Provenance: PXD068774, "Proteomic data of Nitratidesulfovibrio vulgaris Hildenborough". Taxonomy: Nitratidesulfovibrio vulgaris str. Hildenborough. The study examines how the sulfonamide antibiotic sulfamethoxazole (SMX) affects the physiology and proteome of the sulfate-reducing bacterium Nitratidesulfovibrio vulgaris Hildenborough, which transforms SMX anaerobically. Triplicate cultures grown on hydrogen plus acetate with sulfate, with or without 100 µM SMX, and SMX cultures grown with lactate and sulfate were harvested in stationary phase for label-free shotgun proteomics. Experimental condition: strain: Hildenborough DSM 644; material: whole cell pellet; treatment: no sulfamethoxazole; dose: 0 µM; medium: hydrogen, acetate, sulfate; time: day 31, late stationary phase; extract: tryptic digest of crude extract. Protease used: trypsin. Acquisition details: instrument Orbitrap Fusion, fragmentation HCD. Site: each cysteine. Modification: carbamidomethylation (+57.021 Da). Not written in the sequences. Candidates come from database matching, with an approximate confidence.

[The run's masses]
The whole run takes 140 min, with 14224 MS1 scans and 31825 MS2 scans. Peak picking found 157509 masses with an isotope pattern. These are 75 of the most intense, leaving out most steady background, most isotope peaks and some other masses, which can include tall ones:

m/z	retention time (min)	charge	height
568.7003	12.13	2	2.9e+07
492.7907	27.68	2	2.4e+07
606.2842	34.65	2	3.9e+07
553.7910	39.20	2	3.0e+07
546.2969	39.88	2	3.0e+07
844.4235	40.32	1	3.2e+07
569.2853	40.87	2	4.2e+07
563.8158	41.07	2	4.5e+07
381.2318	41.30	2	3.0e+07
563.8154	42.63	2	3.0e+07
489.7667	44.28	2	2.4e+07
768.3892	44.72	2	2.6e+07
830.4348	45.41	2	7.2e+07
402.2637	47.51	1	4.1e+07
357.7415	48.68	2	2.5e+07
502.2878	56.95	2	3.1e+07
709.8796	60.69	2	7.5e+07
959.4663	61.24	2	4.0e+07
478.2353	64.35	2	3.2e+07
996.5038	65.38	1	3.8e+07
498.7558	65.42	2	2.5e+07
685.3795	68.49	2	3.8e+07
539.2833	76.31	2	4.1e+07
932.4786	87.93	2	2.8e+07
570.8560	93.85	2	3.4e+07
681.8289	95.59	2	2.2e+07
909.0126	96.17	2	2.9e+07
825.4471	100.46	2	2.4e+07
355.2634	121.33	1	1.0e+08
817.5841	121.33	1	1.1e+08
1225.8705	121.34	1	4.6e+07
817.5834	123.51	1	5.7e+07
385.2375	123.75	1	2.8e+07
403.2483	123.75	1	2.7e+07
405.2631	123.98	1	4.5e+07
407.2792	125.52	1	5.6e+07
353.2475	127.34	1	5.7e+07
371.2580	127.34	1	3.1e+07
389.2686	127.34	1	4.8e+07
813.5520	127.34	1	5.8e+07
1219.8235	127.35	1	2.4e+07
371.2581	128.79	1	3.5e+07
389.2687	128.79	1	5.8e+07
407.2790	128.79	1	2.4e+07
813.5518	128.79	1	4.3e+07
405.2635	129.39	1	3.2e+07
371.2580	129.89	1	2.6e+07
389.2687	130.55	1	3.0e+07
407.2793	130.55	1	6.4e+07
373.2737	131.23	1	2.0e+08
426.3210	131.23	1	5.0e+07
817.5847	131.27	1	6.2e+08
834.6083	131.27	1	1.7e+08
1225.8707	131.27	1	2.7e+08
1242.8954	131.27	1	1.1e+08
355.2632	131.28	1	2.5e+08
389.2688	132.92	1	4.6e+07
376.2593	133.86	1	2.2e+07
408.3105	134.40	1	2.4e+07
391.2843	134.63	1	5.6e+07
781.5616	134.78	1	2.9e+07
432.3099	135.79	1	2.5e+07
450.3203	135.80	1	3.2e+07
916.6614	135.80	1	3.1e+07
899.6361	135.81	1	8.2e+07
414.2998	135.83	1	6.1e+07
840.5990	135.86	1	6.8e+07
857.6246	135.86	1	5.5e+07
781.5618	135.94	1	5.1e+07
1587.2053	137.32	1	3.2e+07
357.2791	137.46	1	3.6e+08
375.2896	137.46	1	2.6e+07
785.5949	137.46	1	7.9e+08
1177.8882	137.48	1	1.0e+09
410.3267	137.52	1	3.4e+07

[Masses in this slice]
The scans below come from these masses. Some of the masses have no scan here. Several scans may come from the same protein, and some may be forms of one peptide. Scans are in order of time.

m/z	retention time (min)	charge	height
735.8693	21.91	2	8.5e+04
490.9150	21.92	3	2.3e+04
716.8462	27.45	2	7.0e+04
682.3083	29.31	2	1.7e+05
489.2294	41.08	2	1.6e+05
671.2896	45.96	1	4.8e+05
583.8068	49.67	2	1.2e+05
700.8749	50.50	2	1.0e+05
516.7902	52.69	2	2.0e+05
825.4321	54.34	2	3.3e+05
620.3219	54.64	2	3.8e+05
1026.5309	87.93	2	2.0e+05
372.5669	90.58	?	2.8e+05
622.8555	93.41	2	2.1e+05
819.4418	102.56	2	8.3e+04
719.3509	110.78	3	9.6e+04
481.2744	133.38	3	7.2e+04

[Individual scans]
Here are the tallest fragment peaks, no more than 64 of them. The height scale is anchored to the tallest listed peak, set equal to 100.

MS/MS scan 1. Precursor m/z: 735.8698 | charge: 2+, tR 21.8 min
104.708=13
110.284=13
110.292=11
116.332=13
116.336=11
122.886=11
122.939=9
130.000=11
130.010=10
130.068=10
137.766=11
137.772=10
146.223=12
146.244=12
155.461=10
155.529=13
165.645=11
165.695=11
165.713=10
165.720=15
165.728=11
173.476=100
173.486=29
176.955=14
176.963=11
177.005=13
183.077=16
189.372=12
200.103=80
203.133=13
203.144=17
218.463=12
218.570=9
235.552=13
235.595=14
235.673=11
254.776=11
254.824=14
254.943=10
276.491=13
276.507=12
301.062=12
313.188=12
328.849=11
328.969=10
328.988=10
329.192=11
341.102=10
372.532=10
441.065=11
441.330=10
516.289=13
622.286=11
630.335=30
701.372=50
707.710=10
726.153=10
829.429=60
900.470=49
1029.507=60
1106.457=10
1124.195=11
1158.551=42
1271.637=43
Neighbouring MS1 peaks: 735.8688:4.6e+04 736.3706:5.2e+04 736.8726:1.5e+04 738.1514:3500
Peak annotations: 516.289 = y(5)+ | 630.335 = y(6)+ | 701.372 = y(7)+ | 829.429 = y(8)+ | 900.470 = y(9)+ | 1029.507 = y(10)+ | 1158.551 = y(11)+ | 1271.637 = y(12)+ | 200.103 = b(2)+ | 313.188 = b(3)+ | 183.077 = b(2)-NH3+
Candidate: AQLEEAQANAQAAR (0.99)

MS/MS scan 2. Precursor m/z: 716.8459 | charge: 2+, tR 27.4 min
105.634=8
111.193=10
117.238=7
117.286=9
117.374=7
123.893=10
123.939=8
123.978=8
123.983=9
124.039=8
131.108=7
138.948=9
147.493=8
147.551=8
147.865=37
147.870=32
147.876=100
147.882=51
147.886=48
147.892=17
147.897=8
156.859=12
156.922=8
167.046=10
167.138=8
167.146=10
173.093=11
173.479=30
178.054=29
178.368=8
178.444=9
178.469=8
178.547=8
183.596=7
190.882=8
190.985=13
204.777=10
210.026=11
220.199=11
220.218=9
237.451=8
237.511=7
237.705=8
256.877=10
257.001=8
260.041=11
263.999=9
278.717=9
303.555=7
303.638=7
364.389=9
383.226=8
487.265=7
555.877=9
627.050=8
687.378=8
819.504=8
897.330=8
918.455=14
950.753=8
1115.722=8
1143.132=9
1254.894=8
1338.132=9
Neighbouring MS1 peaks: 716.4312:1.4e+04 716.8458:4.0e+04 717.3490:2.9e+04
Peak annotations: 487.265 = y(4)+ | 687.378 = y(6)+ | 918.455 = y(8)+ | 173.093 = b(2)+
Candidate: TALNDACTVTNPR (0.90)

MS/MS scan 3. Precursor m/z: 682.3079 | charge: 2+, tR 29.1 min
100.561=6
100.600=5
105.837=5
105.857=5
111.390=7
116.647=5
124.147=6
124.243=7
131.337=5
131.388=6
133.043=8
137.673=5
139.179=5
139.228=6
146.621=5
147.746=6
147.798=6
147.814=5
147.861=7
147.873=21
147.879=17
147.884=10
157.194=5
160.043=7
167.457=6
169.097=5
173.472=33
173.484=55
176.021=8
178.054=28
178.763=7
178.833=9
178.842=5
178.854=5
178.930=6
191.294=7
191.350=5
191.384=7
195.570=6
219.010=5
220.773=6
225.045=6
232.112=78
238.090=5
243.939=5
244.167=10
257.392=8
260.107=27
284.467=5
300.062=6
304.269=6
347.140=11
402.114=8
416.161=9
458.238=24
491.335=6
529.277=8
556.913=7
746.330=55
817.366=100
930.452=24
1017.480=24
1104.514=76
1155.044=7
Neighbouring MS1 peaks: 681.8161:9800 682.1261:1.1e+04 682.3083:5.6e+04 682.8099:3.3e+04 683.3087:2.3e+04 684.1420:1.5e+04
Peak annotations: 458.238 = y(4)+ | 529.277 = y(5)+ | 746.330 = y(7)+ | 817.366 = y(8)+ | 930.452 = y(9)+ | 1017.480 = y(10)+ | 1104.514 = y(11)+ | 260.107 = b(2)+ | 347.140 = b(3)+ | 416.161 = b(4)-H2O+ | 133.043 = a(1)+ | 232.112 = a(2)+ | 169.097 = AP internal
Candidate: CVSSIAGCAPEGR (0.99)

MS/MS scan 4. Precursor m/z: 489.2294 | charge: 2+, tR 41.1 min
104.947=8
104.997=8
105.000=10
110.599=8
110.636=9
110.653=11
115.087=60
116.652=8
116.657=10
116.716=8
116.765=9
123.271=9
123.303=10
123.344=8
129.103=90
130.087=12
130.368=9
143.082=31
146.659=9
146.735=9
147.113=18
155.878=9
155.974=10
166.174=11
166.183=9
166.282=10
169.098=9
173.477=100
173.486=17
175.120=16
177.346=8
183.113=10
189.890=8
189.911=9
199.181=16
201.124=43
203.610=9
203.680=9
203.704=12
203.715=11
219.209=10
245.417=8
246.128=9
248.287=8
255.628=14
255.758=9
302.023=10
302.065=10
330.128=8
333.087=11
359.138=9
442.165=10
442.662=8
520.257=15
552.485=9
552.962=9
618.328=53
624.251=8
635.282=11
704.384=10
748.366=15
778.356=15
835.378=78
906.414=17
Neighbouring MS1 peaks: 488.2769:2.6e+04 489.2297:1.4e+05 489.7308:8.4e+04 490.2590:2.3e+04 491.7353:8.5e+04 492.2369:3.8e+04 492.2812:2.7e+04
Peak annotations: 147.113 = y(1)+ | 618.328 = y(5)+ | 778.356 = y(6)+ | 835.378 = y(7)+ | 906.414 = y(8)+ | 143.082 = b(2)+ | 129.103 = y(1)-H2O+ | 130.087 = y(1)-NH3+ | 115.087 = a(2)+ | 333.087 = CGD internal | 359.138 = GDW internal
Candidate: AAGCGDWIK (0.99)

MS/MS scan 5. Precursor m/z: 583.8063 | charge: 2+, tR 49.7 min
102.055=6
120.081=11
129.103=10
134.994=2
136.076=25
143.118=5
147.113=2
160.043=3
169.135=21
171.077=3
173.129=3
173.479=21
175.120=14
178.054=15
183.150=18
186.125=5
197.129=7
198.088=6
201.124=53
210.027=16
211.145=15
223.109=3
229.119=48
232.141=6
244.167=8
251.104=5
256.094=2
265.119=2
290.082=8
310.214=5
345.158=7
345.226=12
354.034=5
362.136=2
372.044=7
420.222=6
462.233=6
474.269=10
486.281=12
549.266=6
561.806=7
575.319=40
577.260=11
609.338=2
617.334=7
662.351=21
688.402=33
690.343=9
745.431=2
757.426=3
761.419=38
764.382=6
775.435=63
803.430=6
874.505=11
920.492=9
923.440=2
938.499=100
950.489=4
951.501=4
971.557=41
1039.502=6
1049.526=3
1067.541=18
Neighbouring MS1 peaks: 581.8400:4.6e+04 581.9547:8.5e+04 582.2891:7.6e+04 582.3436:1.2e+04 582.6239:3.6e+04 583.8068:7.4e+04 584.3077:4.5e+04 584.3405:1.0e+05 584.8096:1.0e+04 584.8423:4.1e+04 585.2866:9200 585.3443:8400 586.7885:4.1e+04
Peak annotations: 175.120 = y(1)+ | 232.141 = y(2)+ | 345.226 = y(3)+ | 474.269 = y(4)+ | 575.319 = y(5)+ | 688.402 = y(6)+ | 775.435 = y(7)+ | 938.499 = y(8)+ | 1067.541 = y(9)+ | 229.119 = b(2)+ | 757.426 = y(7)-H2O+ | 920.492 = y(8)-H2O+ | 1049.526 = y(9)-H2O+ | 201.124 = a(2)+ | 223.109 = YS-CO internal | 251.104 = YS internal | 102.055 = Imm-E | 136.076 = Imm-Y
Candidate: VEYSLTELGR (0.99)
Likely also present: PVPIVIESTGR/2 at m/z 584.34, with 197.129 = b(2)+ | 420.222 = y(4)+ | 549.266 = y(5)+ | 662.351 = y(6)+ | 761.419 = y(7)+ | 874.505 = y(8)+ | 971.557 = y(9)+

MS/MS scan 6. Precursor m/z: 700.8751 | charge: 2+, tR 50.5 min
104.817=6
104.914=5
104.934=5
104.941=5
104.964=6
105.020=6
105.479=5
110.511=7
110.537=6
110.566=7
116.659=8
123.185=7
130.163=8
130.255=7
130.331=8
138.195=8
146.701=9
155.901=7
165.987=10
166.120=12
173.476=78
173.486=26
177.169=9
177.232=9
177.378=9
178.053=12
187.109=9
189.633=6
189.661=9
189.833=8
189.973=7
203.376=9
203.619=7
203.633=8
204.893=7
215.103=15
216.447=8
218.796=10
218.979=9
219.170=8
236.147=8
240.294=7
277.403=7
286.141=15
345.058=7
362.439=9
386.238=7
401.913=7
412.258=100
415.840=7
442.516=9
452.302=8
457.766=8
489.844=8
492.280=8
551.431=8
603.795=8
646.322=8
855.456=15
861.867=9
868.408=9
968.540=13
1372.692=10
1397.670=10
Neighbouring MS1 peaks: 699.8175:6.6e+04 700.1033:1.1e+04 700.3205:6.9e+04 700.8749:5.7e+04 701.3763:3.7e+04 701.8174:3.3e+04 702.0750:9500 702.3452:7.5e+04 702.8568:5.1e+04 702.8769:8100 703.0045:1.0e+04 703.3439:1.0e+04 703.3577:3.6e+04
Peak annotations: 412.258 = y(4)+ | 855.456 = y(9)+ | 968.540 = y(10)+ | 215.103 = b(2)+ | 286.141 = b(3)+ | 187.109 = a(2)+
Candidate: VDAFIDASAVPPAK (0.90)

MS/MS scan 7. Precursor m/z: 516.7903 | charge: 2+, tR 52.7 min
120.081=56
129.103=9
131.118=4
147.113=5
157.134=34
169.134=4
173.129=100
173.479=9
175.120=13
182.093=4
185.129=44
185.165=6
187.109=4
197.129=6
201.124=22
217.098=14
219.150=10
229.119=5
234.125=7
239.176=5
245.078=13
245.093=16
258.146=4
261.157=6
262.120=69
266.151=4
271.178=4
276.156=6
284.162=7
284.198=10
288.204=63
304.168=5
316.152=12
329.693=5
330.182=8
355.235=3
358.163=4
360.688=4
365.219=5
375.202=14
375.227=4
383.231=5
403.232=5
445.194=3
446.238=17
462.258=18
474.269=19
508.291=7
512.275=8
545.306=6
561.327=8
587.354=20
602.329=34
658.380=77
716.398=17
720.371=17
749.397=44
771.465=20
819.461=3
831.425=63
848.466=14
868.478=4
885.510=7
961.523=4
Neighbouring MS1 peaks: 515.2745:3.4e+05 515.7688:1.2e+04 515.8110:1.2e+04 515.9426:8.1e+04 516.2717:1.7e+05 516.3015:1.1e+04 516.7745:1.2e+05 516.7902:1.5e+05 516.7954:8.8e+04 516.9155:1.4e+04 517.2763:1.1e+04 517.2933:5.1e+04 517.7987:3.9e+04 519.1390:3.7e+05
Peak annotations: 147.113 = y(1)+ | 276.156 = y(2)+ | 375.227 = y(3)+ | 462.258 = y(4)+ | 561.327 = y(5)+ | 658.380 = y(6)+ | 329.693 = y(6)++ | 771.465 = y(7)+ | 885.510 = y(8)+ | 262.120 = b(2)+ | 375.202 = b(3)+ | 129.103 = y(1)-H2O+ | 258.146 = y(2)-H2O+ | 868.478 = y(8)-NH3+ | 245.093 = b(2)-NH3+ | 234.125 = a(2)+ | 266.151 = PVS-H2O internal | 284.162 = PVS internal | 383.231 = PVSV internal | 512.275 = PVSVE internal | 120.081 = Imm-F
Candidate: FNLPVSVEK (0.99)
Likely also present: SLDEIADLR/2 at m/z 516.27, with 175.120 = y(1)+ | 201.124 = b(2)+ | 288.204 = y(2)+ | 316.152 = b(3)+ | 403.232 = y(3)+ | 445.194 = b(4)+ | 474.269 = y(4)+ | 587.354 = y(5)+ | 716.398 = y(6)+ | 831.425 = y(7)+

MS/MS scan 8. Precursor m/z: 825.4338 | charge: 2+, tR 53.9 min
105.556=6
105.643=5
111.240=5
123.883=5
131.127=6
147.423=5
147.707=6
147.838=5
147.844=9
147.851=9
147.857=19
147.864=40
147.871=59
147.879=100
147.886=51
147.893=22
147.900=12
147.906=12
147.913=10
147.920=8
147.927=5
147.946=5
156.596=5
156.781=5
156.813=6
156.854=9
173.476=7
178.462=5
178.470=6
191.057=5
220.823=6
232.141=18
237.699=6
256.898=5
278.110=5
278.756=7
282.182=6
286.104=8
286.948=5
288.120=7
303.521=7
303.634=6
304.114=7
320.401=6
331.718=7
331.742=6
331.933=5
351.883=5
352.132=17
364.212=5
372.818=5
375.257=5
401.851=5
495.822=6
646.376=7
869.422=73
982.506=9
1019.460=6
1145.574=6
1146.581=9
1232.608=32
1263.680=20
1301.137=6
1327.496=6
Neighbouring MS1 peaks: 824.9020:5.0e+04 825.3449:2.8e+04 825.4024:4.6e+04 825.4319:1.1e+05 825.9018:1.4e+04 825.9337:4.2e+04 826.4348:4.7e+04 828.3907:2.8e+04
Peak annotations: 869.422 = y(8)+ | 982.506 = y(9)+ | 1263.680 = y(12)+ | 288.120 = b(3)+
Candidate: EGTVPALLPPCPSSPK (0.90)

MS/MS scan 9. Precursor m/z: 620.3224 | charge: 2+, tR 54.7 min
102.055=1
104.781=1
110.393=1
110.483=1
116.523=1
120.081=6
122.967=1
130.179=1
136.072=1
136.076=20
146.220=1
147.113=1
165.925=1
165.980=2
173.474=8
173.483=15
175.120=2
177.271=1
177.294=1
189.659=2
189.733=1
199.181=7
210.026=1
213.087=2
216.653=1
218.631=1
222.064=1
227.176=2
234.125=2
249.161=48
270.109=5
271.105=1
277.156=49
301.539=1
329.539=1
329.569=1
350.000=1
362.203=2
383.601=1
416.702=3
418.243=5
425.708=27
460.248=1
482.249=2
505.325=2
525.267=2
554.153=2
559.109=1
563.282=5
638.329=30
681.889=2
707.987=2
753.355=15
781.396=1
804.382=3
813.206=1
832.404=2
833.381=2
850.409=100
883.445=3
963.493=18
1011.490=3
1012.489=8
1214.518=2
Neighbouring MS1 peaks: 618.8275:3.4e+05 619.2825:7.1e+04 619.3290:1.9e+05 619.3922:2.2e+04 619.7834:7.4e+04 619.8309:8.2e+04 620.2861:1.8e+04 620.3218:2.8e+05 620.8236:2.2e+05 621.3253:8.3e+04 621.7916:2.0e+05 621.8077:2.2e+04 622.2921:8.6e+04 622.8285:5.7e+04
Peak annotations: 175.120 = y(1)+ | 418.243 = y(4)+ | 638.329 = y(6)+ | 753.355 = y(7)+ | 850.409 = y(8)+ | 425.708 = y(8)++ | 963.493 = y(9)+ | 482.249 = y(9)++ | 277.156 = b(2)+ | 832.404 = y(8)-H2O+ | 833.381 = y(8)-NH3+ | 416.702 = y(8)-H2O++ | 249.161 = a(2)+ | 199.181 = LL-CO internal | 213.087 = PD internal | 227.176 = LL internal | 270.109 = PDG internal | 136.076 = Imm-Y
Candidate: YLLPDGYATAR (0.99)

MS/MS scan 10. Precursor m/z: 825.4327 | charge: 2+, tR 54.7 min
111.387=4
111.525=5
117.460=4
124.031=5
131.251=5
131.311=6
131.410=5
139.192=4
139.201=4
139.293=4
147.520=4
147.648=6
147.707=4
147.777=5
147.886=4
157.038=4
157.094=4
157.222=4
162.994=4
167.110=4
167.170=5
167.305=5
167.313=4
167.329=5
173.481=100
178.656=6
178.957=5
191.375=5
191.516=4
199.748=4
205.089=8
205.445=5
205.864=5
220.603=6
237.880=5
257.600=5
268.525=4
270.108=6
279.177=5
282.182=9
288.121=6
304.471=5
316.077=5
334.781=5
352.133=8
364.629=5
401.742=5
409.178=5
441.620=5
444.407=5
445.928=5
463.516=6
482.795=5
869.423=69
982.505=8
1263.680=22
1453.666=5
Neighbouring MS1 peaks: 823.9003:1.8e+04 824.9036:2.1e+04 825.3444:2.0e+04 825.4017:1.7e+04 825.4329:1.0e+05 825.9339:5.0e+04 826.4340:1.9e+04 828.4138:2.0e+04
Same precursor as scan 8. Recurring here: that scan's b(3)+, y(8)+, y(9)+ and y(12)+.
Peak annotations: 869.423 = y(8)+ | 982.505 = y(9)+ | 1263.680 = y(12)+ | 288.121 = b(3)+ | 270.108 = b(3)-H2O+ | 282.182 = PAL internal
Candidate: EGTVPALLPPCPSSPK (0.90)

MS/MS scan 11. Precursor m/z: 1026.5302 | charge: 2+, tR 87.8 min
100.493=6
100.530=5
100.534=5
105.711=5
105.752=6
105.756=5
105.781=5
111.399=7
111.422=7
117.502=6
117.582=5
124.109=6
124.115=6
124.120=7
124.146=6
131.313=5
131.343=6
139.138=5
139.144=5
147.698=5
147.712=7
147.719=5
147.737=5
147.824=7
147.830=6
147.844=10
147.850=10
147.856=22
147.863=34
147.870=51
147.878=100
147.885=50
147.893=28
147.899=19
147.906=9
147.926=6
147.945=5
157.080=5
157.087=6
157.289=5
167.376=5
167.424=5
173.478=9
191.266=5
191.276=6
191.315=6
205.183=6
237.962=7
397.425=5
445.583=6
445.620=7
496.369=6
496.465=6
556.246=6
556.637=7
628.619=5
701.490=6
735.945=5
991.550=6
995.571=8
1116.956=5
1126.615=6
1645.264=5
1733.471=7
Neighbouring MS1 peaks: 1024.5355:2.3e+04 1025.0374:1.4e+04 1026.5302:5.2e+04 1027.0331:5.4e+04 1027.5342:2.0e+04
Peak annotations: 995.571 = y(10)+ | 1126.615 = y(11)+
Candidate: DLENAGAAAIMPLGAPIGTNR (0.60)

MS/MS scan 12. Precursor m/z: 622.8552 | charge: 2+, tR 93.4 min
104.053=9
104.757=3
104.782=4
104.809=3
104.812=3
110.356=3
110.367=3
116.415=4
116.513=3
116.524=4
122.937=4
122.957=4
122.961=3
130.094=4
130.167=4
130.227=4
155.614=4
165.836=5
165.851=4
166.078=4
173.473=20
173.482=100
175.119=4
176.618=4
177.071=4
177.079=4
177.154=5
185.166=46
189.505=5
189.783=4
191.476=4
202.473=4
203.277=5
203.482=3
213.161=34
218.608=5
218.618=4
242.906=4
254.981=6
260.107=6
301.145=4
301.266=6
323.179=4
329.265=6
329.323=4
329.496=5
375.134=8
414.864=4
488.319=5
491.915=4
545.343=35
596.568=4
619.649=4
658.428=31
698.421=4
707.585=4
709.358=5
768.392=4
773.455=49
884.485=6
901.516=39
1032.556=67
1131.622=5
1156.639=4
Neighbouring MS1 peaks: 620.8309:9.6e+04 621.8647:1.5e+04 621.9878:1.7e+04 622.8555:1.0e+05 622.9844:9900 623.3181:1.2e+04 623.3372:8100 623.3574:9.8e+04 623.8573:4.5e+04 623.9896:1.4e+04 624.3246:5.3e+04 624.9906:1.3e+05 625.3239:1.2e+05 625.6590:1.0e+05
Peak annotations: 175.119 = y(1)+ | 488.319 = y(4)+ | 545.343 = y(5)+ | 658.428 = y(6)+ | 773.455 = y(7)+ | 901.516 = y(8)+ | 1032.556 = y(9)+ | 1131.622 = y(10)+ | 213.161 = b(2)+ | 884.485 = y(8)-NH3+ | 185.166 = a(2)+ | 260.107 = MQ internal | 375.134 = MQD internal | 104.053 = Imm-M
Candidate: LVMQDIGSILR (0.99)

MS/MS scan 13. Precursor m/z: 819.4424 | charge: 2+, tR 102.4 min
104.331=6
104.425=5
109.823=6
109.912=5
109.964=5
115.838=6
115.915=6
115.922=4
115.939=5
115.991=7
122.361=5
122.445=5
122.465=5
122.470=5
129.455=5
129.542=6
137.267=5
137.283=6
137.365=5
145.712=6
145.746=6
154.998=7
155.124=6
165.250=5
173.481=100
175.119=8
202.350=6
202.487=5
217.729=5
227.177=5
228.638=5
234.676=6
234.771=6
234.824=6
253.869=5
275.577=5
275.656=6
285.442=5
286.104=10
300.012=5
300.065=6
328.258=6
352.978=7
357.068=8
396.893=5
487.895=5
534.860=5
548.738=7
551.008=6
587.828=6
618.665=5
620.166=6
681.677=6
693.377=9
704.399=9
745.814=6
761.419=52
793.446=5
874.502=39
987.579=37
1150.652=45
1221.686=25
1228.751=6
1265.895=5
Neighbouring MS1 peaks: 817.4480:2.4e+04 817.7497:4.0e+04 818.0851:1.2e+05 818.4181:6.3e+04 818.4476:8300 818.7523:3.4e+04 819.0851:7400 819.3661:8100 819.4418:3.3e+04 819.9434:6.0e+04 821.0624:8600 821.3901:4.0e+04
Peak annotations: 175.119 = y(1)+ | 704.399 = y(6)+ | 761.419 = y(7)+ | 874.502 = y(8)+ | 987.579 = y(9)+ | 1150.652 = y(10)+ | 1221.686 = y(11)+ | 286.104 = b(3)-H2O+
Candidate: DTSLAYIIGVSELTR (0.99)

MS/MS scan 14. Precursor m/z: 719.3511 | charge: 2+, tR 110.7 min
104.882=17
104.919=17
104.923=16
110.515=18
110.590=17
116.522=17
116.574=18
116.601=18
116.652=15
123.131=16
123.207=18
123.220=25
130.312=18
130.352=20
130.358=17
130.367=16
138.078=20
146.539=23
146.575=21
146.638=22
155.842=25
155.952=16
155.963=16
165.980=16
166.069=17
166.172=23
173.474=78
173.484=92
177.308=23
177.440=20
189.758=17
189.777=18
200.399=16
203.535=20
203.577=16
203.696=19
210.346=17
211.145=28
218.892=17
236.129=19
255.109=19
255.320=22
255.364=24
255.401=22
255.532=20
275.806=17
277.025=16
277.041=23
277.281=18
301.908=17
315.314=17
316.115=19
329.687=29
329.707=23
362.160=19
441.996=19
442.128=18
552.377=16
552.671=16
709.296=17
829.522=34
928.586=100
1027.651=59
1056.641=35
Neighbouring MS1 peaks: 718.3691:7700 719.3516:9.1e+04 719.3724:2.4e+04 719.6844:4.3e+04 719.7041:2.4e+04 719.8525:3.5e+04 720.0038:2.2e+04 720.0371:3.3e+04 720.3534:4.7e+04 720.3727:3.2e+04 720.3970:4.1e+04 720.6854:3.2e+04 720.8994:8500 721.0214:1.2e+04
Peak annotations: none made
Candidate: no peptide assigned

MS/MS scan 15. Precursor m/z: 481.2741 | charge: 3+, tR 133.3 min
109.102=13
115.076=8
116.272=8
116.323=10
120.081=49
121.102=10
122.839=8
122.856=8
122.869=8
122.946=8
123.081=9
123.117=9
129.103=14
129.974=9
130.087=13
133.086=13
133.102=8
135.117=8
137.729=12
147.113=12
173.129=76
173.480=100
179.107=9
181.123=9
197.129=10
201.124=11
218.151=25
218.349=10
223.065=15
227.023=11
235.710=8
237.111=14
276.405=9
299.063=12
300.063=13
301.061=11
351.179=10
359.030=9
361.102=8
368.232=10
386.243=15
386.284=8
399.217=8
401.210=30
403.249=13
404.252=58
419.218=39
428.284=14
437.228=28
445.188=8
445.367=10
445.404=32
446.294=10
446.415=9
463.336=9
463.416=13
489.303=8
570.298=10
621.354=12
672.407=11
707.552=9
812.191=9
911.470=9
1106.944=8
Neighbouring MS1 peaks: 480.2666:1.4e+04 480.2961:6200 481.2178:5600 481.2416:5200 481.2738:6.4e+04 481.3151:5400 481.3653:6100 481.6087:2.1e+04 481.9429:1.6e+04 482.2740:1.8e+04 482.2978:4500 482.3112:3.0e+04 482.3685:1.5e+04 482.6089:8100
Peak annotations: none made
Candidate: not identified

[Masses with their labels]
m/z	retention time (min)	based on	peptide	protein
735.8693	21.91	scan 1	AQLEEAQANAQAAR	YbhG-like alpha-helical hairpin domain-containing protein (Q72WR8)
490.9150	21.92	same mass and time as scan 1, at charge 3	AQLEEAQANAQAAR	YbhG-like alpha-helical hairpin domain-containing protein (Q72WR8)
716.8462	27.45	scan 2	TALNDACTVTNPR	Alcohol dehydrogenase, iron-containing (Q729F5)
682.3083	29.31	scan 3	CVSSIAGCAPEGR	Lipoprotein, putative (Q728M0)
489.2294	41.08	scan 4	AAGCGDWIK	thiG
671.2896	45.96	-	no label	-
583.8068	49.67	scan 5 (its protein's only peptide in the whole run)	VEYSLTELGR	Transcriptional regulator, putative (Q729C8) (rests on one peptide)
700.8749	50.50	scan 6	VDAFIDASAVPPAK	YbhG-like alpha-helical hairpin domain-containing protein (Q72WR8)
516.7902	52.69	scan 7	FNLPVSVEK	Alcohol dehydrogenase, iron-containing (Q729F5)
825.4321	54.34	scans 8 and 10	EGTVPALLPPCPSSPK	Lipoprotein, putative (Q728M0)
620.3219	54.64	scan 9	YLLPDGYATAR	thiG
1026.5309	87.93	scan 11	DLENAGAAAIMPLGAPIGTNR (uncertain)	thiG, if the peptide is right
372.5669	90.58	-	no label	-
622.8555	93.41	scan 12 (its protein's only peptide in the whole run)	LVMQDIGSILR	Uncharacterized protein (Q72DW2) (rests on one peptide)
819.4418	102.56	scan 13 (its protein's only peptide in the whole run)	DTSLAYIIGVSELTR	Glutamate/aspartate import permease protein GltK (Q729L0) (rests on one peptide)
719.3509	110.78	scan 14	no label	-
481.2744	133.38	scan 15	no label	-

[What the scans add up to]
- Scans 1 and 6: 2 peptides of YbhG-like alpha-helical hairpin domain-containing protein (DVUA0021, Q72WR8). These scans cover residues 99-112 and 340-353 of its 353 residues.
- Scans 2 and 7: 2 peptides of Alcohol dehydrogenase, iron-containing (DVU_2396, Q729F5). These scans cover residues 289-297 and 353-365 of its 380 residues.
- Scans 3, 8 and 10: 2 peptides of Lipoprotein, putative (DVU_2583, Q728M0). These scans cover residues 44-72 of its 168 residues.
- Scans 4 and 9: 2 peptides of Thiazole synthase (thiG, Q72AA3). These scans cover residues 95-103 and 112-122 of its 265 residues. Scan 11 may belong here too.